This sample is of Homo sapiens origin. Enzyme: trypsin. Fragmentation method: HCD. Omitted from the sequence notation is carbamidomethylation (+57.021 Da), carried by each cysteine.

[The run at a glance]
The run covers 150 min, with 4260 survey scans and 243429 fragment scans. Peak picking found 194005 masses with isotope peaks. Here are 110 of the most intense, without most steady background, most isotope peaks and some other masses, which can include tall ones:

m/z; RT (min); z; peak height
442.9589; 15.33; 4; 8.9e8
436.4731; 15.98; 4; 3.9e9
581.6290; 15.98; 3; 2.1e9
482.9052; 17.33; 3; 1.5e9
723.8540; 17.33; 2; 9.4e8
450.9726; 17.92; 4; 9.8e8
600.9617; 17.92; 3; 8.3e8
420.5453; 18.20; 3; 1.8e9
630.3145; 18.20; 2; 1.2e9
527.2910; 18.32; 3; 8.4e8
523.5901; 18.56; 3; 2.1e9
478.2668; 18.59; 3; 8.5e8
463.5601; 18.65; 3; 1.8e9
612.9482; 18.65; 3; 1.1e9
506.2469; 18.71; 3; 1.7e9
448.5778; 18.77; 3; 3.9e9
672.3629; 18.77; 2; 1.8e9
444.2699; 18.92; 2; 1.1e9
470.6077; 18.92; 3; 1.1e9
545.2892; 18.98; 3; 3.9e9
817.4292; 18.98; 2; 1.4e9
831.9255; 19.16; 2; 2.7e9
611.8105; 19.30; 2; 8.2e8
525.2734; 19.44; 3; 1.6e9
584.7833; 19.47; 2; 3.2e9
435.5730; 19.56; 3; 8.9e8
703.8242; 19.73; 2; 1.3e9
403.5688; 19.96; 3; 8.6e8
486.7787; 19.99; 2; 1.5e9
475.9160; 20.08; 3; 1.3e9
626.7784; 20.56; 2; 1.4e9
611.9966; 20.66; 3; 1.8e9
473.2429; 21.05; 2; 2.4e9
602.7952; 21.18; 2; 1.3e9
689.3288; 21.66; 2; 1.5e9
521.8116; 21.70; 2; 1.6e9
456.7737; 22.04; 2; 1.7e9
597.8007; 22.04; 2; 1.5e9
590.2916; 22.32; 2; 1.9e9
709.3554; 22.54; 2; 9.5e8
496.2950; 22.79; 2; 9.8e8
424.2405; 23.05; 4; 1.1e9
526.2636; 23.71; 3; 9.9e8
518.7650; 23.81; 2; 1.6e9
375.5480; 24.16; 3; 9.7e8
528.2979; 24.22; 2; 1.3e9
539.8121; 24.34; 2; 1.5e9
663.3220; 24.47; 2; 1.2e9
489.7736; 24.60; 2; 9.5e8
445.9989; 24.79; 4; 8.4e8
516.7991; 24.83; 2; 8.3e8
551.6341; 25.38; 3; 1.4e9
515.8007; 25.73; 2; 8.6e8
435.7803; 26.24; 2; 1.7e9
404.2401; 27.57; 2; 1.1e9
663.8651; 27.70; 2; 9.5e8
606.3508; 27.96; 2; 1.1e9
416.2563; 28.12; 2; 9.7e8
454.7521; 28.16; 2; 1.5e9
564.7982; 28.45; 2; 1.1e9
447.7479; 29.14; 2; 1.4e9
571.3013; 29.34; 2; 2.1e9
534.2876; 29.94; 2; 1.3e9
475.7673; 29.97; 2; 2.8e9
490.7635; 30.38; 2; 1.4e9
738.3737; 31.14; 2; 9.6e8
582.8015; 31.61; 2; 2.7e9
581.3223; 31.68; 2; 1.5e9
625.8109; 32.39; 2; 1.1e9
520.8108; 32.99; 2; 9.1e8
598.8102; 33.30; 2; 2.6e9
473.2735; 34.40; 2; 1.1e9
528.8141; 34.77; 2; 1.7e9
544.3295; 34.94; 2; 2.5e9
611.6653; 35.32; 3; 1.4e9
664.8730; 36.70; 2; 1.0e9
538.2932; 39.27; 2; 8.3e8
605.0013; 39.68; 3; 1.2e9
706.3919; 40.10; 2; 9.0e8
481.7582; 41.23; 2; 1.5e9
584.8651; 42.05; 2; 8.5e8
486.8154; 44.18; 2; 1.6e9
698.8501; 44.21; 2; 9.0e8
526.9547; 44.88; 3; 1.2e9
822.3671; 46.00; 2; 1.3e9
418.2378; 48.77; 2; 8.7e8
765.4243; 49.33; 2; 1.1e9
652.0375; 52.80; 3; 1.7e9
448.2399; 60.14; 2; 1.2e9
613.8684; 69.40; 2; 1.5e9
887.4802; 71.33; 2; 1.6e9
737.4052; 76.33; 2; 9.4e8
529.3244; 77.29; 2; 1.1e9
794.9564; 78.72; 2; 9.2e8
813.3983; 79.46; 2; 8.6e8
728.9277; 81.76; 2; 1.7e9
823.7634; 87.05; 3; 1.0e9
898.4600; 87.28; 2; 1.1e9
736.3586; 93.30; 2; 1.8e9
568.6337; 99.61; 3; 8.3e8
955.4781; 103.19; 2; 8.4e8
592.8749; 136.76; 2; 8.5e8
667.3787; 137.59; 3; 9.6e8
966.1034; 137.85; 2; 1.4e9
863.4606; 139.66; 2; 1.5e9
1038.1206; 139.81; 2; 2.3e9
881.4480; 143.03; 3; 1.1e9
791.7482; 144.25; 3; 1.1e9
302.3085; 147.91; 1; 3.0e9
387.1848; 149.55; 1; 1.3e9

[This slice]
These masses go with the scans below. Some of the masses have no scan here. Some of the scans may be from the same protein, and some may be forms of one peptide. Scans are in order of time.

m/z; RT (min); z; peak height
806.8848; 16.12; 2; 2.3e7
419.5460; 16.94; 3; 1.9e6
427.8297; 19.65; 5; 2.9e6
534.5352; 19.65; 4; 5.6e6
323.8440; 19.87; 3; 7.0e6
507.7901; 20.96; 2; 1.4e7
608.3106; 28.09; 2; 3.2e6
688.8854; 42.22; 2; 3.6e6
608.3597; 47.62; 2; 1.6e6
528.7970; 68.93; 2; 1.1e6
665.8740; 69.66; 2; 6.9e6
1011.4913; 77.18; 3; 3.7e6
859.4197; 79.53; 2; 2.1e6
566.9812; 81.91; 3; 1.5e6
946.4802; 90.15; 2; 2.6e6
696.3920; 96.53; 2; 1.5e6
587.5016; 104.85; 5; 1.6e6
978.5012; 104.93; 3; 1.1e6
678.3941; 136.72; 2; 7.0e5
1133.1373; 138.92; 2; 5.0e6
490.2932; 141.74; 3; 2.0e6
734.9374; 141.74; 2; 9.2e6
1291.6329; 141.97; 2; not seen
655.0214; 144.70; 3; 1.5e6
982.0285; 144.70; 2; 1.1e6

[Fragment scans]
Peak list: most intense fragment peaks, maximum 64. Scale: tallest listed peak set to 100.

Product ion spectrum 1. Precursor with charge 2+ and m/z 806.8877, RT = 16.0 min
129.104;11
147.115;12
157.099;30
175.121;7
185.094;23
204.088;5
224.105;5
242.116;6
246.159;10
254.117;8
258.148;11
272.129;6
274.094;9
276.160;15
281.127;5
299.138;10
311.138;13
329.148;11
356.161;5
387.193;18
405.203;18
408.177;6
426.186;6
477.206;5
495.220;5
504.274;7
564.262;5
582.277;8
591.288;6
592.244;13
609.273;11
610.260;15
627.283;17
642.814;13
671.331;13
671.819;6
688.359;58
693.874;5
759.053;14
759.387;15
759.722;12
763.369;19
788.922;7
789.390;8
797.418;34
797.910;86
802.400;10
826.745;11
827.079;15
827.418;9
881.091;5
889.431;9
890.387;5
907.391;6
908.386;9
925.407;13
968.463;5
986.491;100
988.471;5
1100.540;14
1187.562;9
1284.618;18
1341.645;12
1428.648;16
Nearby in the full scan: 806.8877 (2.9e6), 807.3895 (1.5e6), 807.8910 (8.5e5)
Ranking:
- SPSGPSNPSNPSVEEK | 0.99
Source protein: BRI3-binding protein (BRI3BP, Q8WY22)
Peak annotations:
mz,ion
147.115,y1
276.160,y2
405.203,y3
504.274,y4
688.359,y6
802.400,y7
889.431,y8
986.491,y9
1100.540,y10
1187.562,y11
1284.618,y12
642.814,y12^2
1341.645,y13
671.331,y13^2
1428.648,y14
763.369,y15^2
185.094,b2
272.129,b3
329.148,b4
627.283,b7
925.407,b10
129.104,y1-H2O
258.148,y2-H2O
387.193,y3-H2O
968.463,y9-H2O
254.117,b3-H2O
311.138,b4-H2O
495.220,b6-H2O
609.273,b7-H2O
610.260,b7-NH3
907.391,b10-H2O
908.386,b10-NH3
157.099,a2
224.105,int PSG-H2O
242.116,int PSG
281.127,int PSN-H2O
299.138,int PSN
356.161,int GPSN

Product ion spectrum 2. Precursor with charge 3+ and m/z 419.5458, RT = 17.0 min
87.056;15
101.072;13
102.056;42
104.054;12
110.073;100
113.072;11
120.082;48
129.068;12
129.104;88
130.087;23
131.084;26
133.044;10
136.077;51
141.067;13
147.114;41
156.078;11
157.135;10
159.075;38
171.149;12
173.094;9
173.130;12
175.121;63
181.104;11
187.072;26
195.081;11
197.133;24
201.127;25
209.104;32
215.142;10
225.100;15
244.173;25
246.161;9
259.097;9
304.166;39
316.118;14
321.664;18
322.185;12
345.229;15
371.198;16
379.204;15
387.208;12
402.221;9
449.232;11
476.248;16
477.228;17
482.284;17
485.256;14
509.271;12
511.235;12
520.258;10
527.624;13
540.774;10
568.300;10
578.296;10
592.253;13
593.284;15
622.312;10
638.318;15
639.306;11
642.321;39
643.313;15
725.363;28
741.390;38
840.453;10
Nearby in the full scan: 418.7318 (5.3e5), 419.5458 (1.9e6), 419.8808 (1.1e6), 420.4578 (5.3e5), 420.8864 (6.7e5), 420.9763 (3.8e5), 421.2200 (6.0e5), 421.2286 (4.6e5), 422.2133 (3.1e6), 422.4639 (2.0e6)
Ranking:
- TGEEVVCHVAR | 0.99
Source protein: Large ribosomal subunit protein mL44 (MRPL44, Q9H9J2)
Peak annotations:
mz,ion
175.121,y1
246.161,y2
345.229,y3
482.284,y4
642.321,y5
321.664,y5^2
741.390,y6
371.198,y6^2
840.453,y7
485.256,y8^2
578.296,y10^2
159.075,b2
476.248,y8-H2O^2
540.774,y9-H2O^2
141.067,b2-H2O
131.084,a2
316.118,int GEE
102.056,E immonium
110.073,H immonium
133.044,C(cam) immonium

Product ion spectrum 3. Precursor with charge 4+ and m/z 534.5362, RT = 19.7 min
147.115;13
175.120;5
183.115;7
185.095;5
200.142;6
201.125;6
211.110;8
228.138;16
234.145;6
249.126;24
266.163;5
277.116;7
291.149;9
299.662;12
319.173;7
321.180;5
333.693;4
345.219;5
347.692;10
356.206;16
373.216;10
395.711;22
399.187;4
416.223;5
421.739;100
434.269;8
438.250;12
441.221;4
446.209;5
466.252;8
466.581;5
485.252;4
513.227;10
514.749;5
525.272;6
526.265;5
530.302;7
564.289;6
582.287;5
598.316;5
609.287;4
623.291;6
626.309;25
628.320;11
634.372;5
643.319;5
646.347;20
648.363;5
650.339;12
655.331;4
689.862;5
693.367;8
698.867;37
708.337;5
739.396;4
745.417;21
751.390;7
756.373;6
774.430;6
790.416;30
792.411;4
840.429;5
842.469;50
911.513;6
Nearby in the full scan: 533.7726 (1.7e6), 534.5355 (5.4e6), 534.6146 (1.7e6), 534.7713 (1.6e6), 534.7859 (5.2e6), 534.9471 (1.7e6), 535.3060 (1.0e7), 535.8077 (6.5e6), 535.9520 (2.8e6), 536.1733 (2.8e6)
Ranking:
- FNHNLLPSETAHKPDLSSK | 0.99
Source protein: Tight junction protein 1 (TJP1, Q07157)
Peak annotations:
mz,ion
147.115,y1
234.145,y2
321.180,y3
434.269,y4
646.347,y6
774.430,y7
911.513,y8
650.339,y12^2
698.867,y13^2
466.252,y13^3
399.187,b3
513.227,b4
626.309,b5
739.396,b6
598.316,y11-NH3^2
689.862,y13-H2O^2
609.287,b5-NH3
438.250,int TAHK

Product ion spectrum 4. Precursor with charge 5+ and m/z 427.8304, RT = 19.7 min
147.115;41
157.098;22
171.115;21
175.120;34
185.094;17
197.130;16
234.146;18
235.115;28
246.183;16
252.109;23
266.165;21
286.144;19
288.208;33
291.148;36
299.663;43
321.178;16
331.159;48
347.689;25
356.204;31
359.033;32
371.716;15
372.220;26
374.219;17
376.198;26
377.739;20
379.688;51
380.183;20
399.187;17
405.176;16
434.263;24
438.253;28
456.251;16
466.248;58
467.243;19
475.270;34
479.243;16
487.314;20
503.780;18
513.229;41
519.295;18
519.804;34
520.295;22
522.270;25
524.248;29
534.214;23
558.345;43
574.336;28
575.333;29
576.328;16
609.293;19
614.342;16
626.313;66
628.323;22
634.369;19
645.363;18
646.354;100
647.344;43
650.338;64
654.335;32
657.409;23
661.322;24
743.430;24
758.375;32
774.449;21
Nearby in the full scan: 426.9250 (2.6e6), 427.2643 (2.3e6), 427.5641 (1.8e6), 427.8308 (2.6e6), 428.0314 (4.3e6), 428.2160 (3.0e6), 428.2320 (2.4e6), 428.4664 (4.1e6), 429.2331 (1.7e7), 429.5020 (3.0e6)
The same neutral mass as scan 3, in a different charge state and at about the same time. The peaks in common include scan 3's b5, y1, y2, y3, y4, y6, y12^2 and y13^3.
Ranking:
- FNHNLLPSETAHKPDLSSK | 0.99
Source protein: Tight junction protein 1 (TJP1, Q07157)
Peak annotations:
mz,ion
147.115,y1
234.146,y2
321.178,y3
434.263,y4
646.354,y6
774.449,y7
456.251,y8^2
650.338,y12^2
466.248,y13^3
399.187,b3
513.229,b4
626.313,b5
628.323,y6-H2O
609.293,b5-NH3
438.253,int TAHK
479.243,int NHNL

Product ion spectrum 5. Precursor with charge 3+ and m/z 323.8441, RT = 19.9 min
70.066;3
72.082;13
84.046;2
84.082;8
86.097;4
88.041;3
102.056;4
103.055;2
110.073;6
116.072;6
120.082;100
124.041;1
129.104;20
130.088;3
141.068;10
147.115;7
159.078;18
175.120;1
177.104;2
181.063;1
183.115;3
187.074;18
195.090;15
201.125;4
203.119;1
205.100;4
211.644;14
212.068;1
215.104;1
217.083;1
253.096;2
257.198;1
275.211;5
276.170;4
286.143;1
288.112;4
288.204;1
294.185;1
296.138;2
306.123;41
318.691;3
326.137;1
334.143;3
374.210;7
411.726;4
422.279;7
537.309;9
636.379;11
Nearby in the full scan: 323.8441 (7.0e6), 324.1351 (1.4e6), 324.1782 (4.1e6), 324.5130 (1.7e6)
Ranking:
- FGENLVYK | 0.35
Source protein: Ankyrin repeat domain-containing protein 31 (ANKRD31, Q8N7Z5), if the peptide is right
Peak annotations:
mz,ion
147.115,y1
636.379,y5
318.691,y5^2
411.726,y7^2
205.100,b2
334.143,b3
129.104,y1-H2O
130.088,y1-NH3
374.210,y6-H2O^2
177.104,a2
159.078,int GE-CO
187.074,int GE
72.082,V immonium
84.046,E-H2O immonium
84.082,K-NH3 immonium
86.097,L/I immonium
102.056,E immonium
120.082,F immonium

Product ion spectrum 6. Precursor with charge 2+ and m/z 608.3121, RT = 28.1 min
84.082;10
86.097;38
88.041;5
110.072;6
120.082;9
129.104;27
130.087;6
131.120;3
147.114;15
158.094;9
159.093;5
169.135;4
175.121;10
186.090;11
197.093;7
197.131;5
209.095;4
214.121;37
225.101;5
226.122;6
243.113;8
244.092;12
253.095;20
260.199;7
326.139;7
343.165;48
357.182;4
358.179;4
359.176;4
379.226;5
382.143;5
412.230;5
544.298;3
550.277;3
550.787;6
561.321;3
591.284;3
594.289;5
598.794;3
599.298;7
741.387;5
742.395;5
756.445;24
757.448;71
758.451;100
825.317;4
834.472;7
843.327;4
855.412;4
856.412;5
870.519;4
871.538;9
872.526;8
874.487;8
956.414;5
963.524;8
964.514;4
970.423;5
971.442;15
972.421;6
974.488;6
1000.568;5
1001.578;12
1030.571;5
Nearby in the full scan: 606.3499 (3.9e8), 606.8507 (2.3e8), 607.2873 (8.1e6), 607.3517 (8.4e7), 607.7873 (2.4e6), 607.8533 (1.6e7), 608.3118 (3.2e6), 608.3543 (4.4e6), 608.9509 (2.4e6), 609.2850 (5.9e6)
Ranking:
- DHESSTWIIK | 0.99
Source protein: NudC domain-containing protein 1 (NUDCD1, Q96RS6)
Peak annotations:
mz,ion
147.114,y1
260.199,y2
834.472,y7
963.524,y8
550.787,y9^2
253.095,b2
382.143,b3
843.327,b7
956.414,b8
129.104,y1-H2O
130.087,y1-NH3
825.317,b7-H2O
88.041,a1
225.101,a2
599.298,p-H2O^2
84.082,K-NH3 immonium
86.097,L/I immonium
110.072,H immonium
159.093,W immonium

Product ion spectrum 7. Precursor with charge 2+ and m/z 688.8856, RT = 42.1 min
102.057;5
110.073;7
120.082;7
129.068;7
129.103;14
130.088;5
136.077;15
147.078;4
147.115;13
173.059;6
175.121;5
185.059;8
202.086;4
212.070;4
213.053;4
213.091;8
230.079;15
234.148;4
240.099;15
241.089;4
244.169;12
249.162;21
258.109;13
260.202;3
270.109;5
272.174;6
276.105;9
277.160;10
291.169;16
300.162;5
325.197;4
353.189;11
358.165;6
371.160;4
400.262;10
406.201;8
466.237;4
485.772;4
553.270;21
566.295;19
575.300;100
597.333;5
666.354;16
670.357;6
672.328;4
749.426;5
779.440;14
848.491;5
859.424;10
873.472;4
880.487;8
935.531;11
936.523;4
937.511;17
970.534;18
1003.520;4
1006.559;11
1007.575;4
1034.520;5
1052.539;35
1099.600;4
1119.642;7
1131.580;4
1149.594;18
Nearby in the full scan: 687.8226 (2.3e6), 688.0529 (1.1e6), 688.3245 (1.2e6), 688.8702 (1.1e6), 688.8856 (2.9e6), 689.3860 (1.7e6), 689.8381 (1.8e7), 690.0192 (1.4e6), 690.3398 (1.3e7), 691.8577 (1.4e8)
Ranking:
- EQLASVQYTLPK | 0.99
Source protein: Tight junction protein 1 (TJP1, Q07157)
Peak annotations:
mz,ion
147.115,y1
244.169,y2
749.426,y6
848.491,y7
935.531,y8
1006.559,y9
1119.642,y10
258.109,b2
129.103,y1-H2O
130.088,y1-NH3
240.099,b2-H2O
353.189,b3-H2O
102.057,a1
136.077,Y immonium

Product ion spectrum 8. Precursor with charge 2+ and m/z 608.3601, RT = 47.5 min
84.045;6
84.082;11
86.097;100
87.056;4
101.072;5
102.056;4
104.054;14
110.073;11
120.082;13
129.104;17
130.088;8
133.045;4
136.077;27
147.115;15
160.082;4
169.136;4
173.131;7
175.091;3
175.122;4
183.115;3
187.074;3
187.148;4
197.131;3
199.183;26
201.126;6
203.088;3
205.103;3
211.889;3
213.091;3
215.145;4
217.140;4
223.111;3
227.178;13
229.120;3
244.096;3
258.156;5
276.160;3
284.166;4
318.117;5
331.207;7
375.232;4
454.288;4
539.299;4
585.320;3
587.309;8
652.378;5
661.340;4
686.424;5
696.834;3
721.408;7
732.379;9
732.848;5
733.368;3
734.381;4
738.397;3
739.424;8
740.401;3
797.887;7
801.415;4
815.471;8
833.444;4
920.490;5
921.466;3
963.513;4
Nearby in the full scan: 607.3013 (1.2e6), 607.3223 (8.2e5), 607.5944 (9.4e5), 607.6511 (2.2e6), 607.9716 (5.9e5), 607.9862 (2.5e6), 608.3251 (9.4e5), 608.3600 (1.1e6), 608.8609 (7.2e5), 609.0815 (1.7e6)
Ranking:
- LSTVEALQNLK | 0.50
Source protein: Acidic leucine-rich nuclear phosphoprotein 32 family member E (ANP32E, Q9BTT0), if the peptide is right
Peak annotations:
mz,ion
147.115,y1
686.424,y6
815.471,y7
201.126,b2
129.104,y1-H2O
130.088,y1-NH3
183.115,b2-H2O
173.131,a2
84.045,E-H2O immonium
84.082,K-NH3 immonium
86.097,L/I immonium
87.056,N immonium
101.072,Q immonium
102.056,E immonium

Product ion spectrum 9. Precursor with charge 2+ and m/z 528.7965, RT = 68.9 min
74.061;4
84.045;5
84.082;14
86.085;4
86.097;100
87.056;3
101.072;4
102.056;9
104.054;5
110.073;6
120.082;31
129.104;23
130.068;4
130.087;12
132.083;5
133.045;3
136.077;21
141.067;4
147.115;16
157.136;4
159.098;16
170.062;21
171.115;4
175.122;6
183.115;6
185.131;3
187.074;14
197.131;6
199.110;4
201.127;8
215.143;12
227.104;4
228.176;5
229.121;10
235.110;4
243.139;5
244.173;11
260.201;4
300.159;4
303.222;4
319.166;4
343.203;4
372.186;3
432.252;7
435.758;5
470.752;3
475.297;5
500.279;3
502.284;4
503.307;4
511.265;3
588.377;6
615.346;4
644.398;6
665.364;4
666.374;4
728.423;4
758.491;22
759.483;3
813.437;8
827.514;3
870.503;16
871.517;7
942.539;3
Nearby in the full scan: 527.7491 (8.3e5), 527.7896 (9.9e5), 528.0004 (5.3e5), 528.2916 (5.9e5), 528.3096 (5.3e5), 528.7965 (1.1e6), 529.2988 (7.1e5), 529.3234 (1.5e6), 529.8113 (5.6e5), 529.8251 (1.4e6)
Ranking:
- WPELVIGDK | 0.80
Source protein: NudC domain-containing protein 1 (NUDCD1, Q96RS6), if the peptide is right
Peak annotations:
mz,ion
147.115,y1
319.166,y3
432.252,y4
644.398,y6
870.503,y8
435.758,y8^2
129.104,y1-H2O
130.087,y1-NH3
84.045,E-H2O immonium
84.082,K-NH3 immonium
86.097,L/I immonium
102.056,E immonium

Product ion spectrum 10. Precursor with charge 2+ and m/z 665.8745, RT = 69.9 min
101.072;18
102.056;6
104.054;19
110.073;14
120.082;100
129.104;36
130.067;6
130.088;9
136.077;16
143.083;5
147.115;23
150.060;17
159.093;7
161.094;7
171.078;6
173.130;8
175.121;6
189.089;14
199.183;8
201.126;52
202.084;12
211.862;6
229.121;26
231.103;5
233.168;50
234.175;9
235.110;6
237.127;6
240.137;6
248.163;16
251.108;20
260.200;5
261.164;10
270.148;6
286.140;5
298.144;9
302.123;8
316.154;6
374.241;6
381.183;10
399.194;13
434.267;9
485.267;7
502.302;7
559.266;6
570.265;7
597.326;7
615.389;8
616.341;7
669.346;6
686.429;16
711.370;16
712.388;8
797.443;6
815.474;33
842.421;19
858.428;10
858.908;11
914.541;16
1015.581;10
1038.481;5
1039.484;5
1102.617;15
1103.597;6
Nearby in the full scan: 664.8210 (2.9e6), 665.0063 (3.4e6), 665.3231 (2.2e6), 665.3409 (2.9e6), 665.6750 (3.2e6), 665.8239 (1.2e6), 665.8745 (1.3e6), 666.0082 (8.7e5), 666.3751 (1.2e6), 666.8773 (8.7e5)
Ranking:
- DLSTVEALQNLK | 0.99
Source protein: Acidic leucine-rich nuclear phosphoprotein 32 family member E (ANP32E, Q9BTT0)
Peak annotations:
mz,ion
147.115,y1
260.200,y2
374.241,y3
502.302,y4
615.389,y5
686.429,y6
815.474,y7
914.541,y8
1015.581,y9
1102.617,y10
229.121,b2
316.154,b3
129.104,y1-H2O
130.088,y1-NH3
298.144,b3-H2O
399.194,b4-H2O
201.126,a2
101.072,Q immonium
102.056,E immonium

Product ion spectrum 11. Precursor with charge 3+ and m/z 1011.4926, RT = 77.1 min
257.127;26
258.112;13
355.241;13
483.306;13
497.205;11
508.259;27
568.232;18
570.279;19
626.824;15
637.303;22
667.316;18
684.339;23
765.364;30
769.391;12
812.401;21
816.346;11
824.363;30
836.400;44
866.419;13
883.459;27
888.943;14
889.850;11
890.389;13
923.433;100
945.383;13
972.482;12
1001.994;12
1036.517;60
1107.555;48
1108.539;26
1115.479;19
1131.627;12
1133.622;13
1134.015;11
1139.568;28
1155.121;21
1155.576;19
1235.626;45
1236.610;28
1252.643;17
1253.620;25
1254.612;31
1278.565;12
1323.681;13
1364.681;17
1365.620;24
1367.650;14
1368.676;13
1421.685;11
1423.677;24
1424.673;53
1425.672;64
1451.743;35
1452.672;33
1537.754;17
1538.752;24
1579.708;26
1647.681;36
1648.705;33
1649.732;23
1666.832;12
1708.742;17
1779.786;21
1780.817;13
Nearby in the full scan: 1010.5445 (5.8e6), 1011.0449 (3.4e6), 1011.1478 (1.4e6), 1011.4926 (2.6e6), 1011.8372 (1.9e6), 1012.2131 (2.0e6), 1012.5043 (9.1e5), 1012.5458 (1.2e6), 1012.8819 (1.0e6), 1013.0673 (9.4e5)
Ranking:
- QQGAEAVQAQQLAEGASEQ[Deamidated]ALSAQEGFER | 0.90
Source protein: Laminin subunit beta-3 (LAMB3, Q13751)
Peak annotations:
mz,ion
508.259,y4
637.303,y5
765.364,y6
836.400,y7
923.433,y8
1036.517,y9
1107.555,y10
1236.610,y11
1452.672,y13
1780.817,y17
257.127,b2
684.339,b7
812.401,b8
1139.568,b11
1252.643,b12
1323.681,b13
497.205,b5-NH3
667.316,b7-NH3
866.419,b9-NH3
1235.626,b12-NH3
258.112,int QE

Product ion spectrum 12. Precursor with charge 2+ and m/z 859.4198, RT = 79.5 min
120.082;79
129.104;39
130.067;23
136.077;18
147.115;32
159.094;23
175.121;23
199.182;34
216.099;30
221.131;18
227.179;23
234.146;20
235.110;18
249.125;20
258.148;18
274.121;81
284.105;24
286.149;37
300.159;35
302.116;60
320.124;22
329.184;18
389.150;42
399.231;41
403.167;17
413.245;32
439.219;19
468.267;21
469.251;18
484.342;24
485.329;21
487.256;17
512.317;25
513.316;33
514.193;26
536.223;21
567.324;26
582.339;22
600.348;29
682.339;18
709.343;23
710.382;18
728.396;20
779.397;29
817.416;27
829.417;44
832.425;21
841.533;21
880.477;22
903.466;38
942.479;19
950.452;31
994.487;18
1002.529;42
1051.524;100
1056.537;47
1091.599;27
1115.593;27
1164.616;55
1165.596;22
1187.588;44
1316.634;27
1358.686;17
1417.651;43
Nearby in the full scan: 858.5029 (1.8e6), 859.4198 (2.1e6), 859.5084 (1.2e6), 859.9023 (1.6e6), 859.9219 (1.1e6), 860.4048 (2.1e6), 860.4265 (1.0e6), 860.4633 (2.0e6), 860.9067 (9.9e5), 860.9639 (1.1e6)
Ranking:
- DGFSFIGNTGPYEVSK | 0.90
Source protein: Translin-associated protein X (TSNAX, Q99598)
Peak annotations:
mz,ion
147.115,y1
234.146,y2
779.397,y7
994.487,y9
1051.524,y10
1164.616,y11
320.124,b3
129.104,y1-H2O
302.116,b3-H2O
389.150,b4-H2O
536.223,b5-H2O
120.082,F immonium
136.077,Y immonium

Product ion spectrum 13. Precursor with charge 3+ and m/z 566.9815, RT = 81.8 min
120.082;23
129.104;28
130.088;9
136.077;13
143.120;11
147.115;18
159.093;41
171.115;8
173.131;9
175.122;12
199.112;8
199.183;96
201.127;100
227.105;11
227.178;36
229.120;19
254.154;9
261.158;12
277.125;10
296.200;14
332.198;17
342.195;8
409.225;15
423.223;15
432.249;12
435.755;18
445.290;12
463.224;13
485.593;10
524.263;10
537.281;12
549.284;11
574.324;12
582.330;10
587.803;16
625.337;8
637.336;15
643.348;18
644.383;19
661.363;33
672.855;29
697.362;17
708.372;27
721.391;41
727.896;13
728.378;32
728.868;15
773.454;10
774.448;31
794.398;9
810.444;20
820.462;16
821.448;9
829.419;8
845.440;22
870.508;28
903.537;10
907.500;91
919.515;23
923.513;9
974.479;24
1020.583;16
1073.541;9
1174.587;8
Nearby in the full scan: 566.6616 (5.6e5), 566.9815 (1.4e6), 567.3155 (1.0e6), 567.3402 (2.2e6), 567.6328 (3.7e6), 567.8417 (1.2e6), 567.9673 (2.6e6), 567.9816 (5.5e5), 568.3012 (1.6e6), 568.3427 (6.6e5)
Ranking:
- KNEGLTWPELVIGDK | 0.90
Source protein: NudC domain-containing protein 1 (NUDCD1, Q96RS6)
Peak annotations:
mz,ion
147.115,y1
432.249,y4
773.454,y7
870.508,y8
435.755,y8^2
643.348,b6
829.419,b7
129.104,y1-H2O
130.088,y1-NH3
625.337,b6-H2O
159.093,W immonium
Likely co-fragmented peptide: DLQGLTVEHAIDSFR [z=3] - y1 175.122, b2 229.120, y3 409.225, y5 637.336, y6 708.372, y7 845.440, y8 974.479

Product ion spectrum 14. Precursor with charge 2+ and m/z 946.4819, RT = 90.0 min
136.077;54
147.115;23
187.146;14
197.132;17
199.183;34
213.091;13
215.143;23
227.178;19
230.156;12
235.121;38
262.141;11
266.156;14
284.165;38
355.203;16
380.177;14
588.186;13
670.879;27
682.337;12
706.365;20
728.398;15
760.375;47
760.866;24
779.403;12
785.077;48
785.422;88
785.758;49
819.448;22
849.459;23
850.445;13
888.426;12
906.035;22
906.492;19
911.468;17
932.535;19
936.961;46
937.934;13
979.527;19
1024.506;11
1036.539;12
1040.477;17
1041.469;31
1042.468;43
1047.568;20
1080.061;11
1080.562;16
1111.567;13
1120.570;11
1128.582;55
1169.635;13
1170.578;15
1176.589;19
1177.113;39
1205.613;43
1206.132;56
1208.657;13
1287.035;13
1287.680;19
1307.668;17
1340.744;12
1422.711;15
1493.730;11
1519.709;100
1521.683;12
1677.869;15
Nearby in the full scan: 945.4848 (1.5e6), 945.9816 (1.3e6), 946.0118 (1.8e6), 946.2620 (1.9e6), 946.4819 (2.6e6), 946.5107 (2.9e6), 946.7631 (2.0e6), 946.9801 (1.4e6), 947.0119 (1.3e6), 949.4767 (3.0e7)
Ranking:
- ITSAPDMEDILTESEIK | 0.99
Source protein: Translin-associated protein X (TSNAX, Q99598)
Peak annotations:
mz,ion
147.115,y1
706.365,y6
819.448,y7
932.535,y8
1047.568,y9
1176.589,y10
1307.668,y11
1519.709,y13
760.375,y13^2
215.143,b2
197.132,b2-H2O
284.165,b3-H2O
355.203,b4-H2O
187.146,a2
937.934,p-NH3^2

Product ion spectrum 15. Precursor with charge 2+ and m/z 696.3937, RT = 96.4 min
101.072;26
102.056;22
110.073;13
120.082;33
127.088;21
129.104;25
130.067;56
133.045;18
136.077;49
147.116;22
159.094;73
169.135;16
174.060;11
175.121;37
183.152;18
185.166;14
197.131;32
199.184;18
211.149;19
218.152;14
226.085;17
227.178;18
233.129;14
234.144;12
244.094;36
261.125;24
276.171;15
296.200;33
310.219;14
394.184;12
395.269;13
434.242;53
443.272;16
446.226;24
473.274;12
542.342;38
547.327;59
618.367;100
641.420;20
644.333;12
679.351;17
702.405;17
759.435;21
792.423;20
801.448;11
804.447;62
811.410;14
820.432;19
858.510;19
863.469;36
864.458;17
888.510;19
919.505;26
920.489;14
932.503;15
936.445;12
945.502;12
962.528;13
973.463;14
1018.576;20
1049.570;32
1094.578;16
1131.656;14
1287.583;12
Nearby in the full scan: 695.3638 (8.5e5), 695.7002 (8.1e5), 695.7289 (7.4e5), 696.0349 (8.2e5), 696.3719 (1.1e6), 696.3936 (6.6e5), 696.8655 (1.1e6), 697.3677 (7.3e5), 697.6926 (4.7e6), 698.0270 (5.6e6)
Ranking:
- YPIVVFLNPDSK | 0.80
Source protein: Tight junction protein 1 (TJP1, Q07157), if the peptide is right
Peak annotations:
mz,ion
147.116,y1
234.144,y2
446.226,y4
820.432,y7
919.505,y8
1018.576,y9
1131.656,y10
261.125,b2
473.274,b4
129.104,y1-H2O
233.129,a2
120.082,F immonium
136.077,Y immonium

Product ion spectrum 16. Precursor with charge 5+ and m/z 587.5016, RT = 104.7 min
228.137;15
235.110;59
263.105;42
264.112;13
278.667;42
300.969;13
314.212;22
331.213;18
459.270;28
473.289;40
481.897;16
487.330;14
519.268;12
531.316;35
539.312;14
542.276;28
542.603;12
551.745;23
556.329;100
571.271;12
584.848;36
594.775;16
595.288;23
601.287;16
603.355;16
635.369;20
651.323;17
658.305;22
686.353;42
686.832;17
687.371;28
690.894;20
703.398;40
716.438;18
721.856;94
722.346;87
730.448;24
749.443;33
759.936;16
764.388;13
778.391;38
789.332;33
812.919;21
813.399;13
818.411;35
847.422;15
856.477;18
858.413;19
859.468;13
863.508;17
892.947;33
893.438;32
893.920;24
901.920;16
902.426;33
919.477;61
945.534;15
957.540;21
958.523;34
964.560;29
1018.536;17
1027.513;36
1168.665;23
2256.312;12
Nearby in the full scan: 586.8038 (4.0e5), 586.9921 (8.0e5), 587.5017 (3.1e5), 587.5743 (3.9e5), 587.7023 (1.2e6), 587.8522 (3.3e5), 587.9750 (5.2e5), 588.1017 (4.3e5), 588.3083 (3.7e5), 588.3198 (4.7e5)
Ranking:
- TEHSPFHEHVLGALCSLVTDFPQGVR | 0.90
Source protein: Hsp70-binding protein 1 (HSPBP1, Q9NZL4)
Peak annotations:
mz,ion
331.213,y3
459.270,y4
556.329,y5
278.667,y5^2
703.398,y6
818.411,y7
919.477,y8
1018.536,y9
551.745,b9^2
601.287,b10^2
721.856,b13^2
778.391,b14^2
519.268,b14^3
858.413,b15^2
901.920,b16^2
314.212,int LVT
902.426,b16^2 iso1

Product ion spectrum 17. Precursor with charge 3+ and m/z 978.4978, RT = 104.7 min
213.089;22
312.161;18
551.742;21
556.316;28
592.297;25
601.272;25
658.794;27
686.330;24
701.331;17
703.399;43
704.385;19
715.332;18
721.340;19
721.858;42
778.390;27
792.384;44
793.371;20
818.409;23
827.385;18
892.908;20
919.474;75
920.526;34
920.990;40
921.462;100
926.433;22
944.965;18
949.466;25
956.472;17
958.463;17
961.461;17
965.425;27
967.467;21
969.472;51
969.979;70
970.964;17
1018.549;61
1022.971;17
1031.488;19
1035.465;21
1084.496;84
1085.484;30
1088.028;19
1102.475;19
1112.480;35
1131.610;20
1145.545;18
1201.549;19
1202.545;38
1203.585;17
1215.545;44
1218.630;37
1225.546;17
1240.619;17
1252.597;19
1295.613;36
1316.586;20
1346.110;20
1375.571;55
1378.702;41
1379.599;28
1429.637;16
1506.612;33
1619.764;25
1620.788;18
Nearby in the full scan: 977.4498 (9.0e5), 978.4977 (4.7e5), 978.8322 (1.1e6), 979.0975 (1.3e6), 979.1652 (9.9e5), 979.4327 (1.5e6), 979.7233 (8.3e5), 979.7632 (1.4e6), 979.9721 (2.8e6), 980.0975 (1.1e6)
Same neutral mass as scan 16, at another charge and at about the same time. Recurring here: that scan's b10^2, b13^2, b14^2, y5, y6, y7, y8 and y9.
Ranking:
- TEHSPFHEHVLGALCSLVTDFPQGVR | 0.99
Source protein: Hsp70-binding protein 1 (HSPBP1, Q9NZL4)
Peak annotations:
mz,ion
556.316,y5
703.399,y6
818.409,y7
919.474,y8
1018.549,y9
1131.610,y10
1218.630,y11
1378.702,y12
965.425,b8
1102.475,b9
551.742,b9^2
1201.549,b10
601.272,b10^2
686.330,b12^2
721.858,b13^2
778.390,b14^2
958.463,b17^2
213.089,b2-H2O
892.908,b16-H2O^2
949.466,b17-H2O^2

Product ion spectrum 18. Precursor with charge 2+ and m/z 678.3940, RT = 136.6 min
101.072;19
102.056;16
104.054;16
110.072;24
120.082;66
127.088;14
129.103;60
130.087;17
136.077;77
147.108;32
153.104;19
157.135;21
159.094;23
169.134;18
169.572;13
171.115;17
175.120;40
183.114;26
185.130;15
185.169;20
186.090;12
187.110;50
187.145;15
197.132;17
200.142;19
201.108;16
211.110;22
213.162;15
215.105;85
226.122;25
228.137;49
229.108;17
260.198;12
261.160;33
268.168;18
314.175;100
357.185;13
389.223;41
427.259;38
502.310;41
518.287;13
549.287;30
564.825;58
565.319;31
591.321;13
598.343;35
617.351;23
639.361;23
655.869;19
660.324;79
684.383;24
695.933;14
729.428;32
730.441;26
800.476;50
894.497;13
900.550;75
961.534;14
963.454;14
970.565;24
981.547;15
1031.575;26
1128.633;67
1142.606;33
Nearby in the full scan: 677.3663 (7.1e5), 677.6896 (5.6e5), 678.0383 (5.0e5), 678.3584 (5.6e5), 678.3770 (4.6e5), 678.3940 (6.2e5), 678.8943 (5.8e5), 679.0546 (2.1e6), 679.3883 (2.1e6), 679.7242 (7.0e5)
Ranking:
- INPMGLLVEELK | 0.99
Source protein: Large ribosomal subunit protein mL44 (MRPL44, Q9H9J2)
Peak annotations:
mz,ion
260.198,y2
518.287,y4
617.351,y5
730.441,y6
900.550,y8
1031.575,y9
1128.633,y10
564.825,y10^2
228.137,b2
129.103,y1-H2O
130.087,y1-NH3
211.110,b2-NH3
200.142,a2
102.056,E immonium
104.054,M immonium

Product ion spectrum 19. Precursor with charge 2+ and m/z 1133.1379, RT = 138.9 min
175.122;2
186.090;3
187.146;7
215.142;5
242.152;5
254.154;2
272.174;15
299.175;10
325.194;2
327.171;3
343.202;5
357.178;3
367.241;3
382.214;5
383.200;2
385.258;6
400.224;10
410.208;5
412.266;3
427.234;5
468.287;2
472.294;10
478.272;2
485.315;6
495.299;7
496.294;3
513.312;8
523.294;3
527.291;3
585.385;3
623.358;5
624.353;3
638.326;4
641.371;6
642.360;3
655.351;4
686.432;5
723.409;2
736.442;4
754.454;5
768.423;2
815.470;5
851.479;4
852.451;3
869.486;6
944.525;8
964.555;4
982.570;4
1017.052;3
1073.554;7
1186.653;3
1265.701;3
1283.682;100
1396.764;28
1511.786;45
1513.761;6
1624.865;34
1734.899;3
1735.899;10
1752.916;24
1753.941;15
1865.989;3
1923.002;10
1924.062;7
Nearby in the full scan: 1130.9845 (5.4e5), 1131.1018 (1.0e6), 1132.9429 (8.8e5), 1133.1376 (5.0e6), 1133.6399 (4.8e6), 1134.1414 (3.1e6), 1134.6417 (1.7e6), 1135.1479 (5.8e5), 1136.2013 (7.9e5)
Ranking:
- TLQGLQLDLPLEEETLSLPR | 0.99
Source protein: Laminin subunit beta-3 (LAMB3, Q13751)
Peak annotations:
mz,ion
175.122,y1
272.174,y2
385.258,y3
472.294,y4
585.385,y5
686.432,y6
815.470,y7
944.525,y8
1073.554,y9
1186.653,y10
1283.682,y11
642.360,y11^2
1396.764,y12
1511.786,y13
1624.865,y14
1752.916,y15
215.142,b2
343.202,b3
400.224,b4
513.312,b5
641.371,b6
754.454,b7
869.486,b8
982.570,b9
1265.701,y11-H2O
1735.899,y15-NH3
1017.052,y18-H2O^2
325.194,b3-H2O
382.214,b4-H2O
383.200,b4-NH3
495.299,b5-H2O
623.358,b6-H2O
624.353,b6-NH3
736.442,b7-H2O
851.479,b8-H2O
852.451,b8-NH3
964.555,b9-H2O
187.146,a2
485.315,a5
186.090,int QG
242.152,int LQ
299.175,int LQG
357.178,int QLD
427.234,int QGLQ

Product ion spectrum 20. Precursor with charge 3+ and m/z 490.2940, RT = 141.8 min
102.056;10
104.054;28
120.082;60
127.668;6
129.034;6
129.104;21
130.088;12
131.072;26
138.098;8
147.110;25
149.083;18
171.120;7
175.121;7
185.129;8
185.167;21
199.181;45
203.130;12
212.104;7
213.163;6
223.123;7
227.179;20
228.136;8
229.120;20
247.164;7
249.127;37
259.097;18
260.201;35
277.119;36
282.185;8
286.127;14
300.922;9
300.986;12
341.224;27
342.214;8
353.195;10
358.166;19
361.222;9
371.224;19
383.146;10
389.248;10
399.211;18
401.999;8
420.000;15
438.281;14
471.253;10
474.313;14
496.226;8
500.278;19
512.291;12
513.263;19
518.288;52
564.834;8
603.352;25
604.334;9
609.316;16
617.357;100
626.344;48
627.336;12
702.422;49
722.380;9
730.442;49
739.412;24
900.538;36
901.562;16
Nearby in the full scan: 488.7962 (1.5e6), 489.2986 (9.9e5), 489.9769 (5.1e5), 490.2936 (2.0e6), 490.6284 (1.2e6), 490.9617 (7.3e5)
Relative to scan 18, this peptide measures about 113.09 Da heavier. The peaks in common include that scan's y2, y4, y5, y6, y8 and y10^2. Moved by the same mass: scan 18's b2 to 341.224 (b3 here).
Ranking:
- IINPMGLLVEELK | 0.99
Source protein: Large ribosomal subunit protein mL44 (MRPL44, Q9H9J2)
Peak annotations:
mz,ion
147.110,y1
260.201,y2
389.248,y3
518.288,y4
617.357,y5
730.442,y6
900.538,y8
564.834,y10^2
227.179,b2
341.224,b3
438.281,b4
626.344,b6
739.412,b7
129.104,y1-H2O
130.088,y1-NH3
371.224,y3-H2O
500.278,y4-H2O
609.316,b6-NH3
722.380,b7-NH3
199.181,a2
185.167,int LV-CO
212.104,int NP
213.163,int LV
228.136,int IN
229.120,int VE
259.097,int EE
286.127,int PMG
358.166,int VEE
399.211,int PMGL
471.253,int LVEE
102.056,E immonium
104.054,M immonium

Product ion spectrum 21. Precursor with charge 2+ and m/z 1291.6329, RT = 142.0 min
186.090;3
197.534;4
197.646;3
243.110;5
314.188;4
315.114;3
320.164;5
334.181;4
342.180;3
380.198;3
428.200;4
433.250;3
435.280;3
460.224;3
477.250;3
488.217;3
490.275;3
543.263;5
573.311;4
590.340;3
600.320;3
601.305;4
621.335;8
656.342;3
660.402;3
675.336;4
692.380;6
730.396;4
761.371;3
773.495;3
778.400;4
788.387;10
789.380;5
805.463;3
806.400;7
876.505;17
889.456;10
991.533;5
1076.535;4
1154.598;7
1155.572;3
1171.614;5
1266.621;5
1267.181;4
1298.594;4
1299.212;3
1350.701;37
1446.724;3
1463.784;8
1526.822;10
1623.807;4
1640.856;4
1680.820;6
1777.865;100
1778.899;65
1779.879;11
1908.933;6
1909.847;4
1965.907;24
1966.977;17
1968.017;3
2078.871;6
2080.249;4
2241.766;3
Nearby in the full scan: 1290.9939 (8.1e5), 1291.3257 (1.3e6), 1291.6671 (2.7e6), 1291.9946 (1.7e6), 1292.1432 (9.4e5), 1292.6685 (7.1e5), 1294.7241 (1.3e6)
Ranking:
- FQLQEVMMEFQGPMPAGMLIER | 0.60
- ESMWDLSCETVREQLTNSIRK | 0.05
Source protein: Laminin subunit beta-3 (LAMB3, Q13751), if the peptide is right
Peak annotations (best match):
mz,ion
1171.614,y11
1446.724,y13
788.387,y14^2

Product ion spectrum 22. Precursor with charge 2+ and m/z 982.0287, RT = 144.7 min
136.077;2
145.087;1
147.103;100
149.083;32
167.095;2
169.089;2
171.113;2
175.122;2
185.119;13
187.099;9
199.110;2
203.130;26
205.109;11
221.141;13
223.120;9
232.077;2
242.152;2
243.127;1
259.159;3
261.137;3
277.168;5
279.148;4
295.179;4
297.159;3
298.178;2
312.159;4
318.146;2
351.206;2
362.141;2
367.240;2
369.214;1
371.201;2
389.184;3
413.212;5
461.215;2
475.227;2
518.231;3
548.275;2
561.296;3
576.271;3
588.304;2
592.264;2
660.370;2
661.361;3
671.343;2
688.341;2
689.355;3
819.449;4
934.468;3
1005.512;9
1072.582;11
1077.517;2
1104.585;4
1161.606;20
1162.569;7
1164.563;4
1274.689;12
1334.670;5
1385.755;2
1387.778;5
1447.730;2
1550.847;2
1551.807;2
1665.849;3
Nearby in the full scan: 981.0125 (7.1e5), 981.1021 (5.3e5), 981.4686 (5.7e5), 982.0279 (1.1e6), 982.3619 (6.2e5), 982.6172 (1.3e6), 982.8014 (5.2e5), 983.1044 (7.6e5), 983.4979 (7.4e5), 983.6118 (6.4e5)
Ranking:
- TPVDYLLGVADLTGELMR | 0.99
Source protein: Translin-associated protein X (TSNAX, Q99598)
Peak annotations:
mz,ion
175.122,y1
819.449,y7
934.468,y8
1005.512,y9
1104.585,y10
1161.606,y11
1274.689,y12
1387.778,y13
1550.847,y14
1665.849,y15
199.110,b2
298.178,b3
413.212,b4
576.271,b5
689.355,b6
688.341,y6-H2O
671.343,b6-H2O
171.113,a2
548.275,a5
661.361,a6
312.159,int PVD
475.227,int PVDY
136.077,Y immonium

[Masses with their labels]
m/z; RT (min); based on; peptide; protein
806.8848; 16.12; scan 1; SPSGPSNPSNPSVEEK; BRI3BP
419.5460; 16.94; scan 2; TGEEVVCHVAR; MRPL44
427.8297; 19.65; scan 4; FNHNLLPSETAHKPDLSSK; TJP1
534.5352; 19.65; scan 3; FNHNLLPSETAHKPDLSSK; TJP1
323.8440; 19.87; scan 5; FGENLVYK (only a guess); ANKRD31, if the peptide is right
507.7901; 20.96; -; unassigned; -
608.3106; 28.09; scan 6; DHESSTWIIK; NUDCD1
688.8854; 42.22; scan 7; EQLASVQYTLPK; TJP1
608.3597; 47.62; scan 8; LSTVEALQNLK (only a guess); ANP32E, if the peptide is right
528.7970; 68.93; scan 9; WPELVIGDK (uncertain); NUDCD1, if the peptide is right
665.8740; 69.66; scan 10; DLSTVEALQNLK; ANP32E
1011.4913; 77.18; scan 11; QQGAEAVQAQQLAEGASEQ[Deamidated]ALSAQEGFER; LAMB3
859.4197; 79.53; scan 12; DGFSFIGNTGPYEVSK; TSNAX
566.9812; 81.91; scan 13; KNEGLTWPELVIGDK; NUDCD1
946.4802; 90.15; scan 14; ITSAPDMEDILTESEIK; TSNAX
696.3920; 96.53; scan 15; YPIVVFLNPDSK (uncertain); TJP1, if the peptide is right
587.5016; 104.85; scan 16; TEHSPFHEHVLGALCSLVTDFPQGVR; HSPBP1
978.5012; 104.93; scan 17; TEHSPFHEHVLGALCSLVTDFPQGVR; HSPBP1
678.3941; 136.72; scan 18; INPMGLLVEELK; MRPL44
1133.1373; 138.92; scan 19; TLQGLQLDLPLEEETLSLPR; LAMB3
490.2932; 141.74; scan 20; IINPMGLLVEELK; MRPL44
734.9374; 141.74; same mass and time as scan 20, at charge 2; IINPMGLLVEELK; MRPL44
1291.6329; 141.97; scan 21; FQLQEVMMEFQGPMPAGMLIER (uncertain); LAMB3, if the peptide is right
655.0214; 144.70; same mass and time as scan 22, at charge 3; TPVDYLLGVADLTGELMR; TSNAX
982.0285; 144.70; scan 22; TPVDYLLGVADLTGELMR; TSNAX

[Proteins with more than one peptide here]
- Scans 2, 18 and 20: 3 peptides of Large ribosomal subunit protein mL44 (MRPL44, Q9H9J2). These scans cover residues 161-171 and 234-246 of its 332 residues.
- Scans 3, 4 and 7: 2 peptides of Tight junction protein 1 (TJP1, Q07157). These scans cover residues 581-592 and 1548-1566 of its 1748 residues. Scan 15 may belong here too.
- Scans 6 and 13: 2 peptides of NudC domain-containing protein 1 (NUDCD1, Q96RS6). These scans cover residues 330-339 and 351-365 of its 583 residues. Scan 9 may belong here too.
- Scans 11 and 19: 2 peptides of Laminin subunit beta-3 (LAMB3, Q13751). These scans cover residues 661-680 and 1052-1080 of its 1172 residues. Scan 21 may belong here too.
- Scans 12, 14 and 22: 3 peptides of Translin-associated protein X (TSNAX, Q99598). These scans cover residues 77-93, 183-200 and 226-241 of its 290 residues.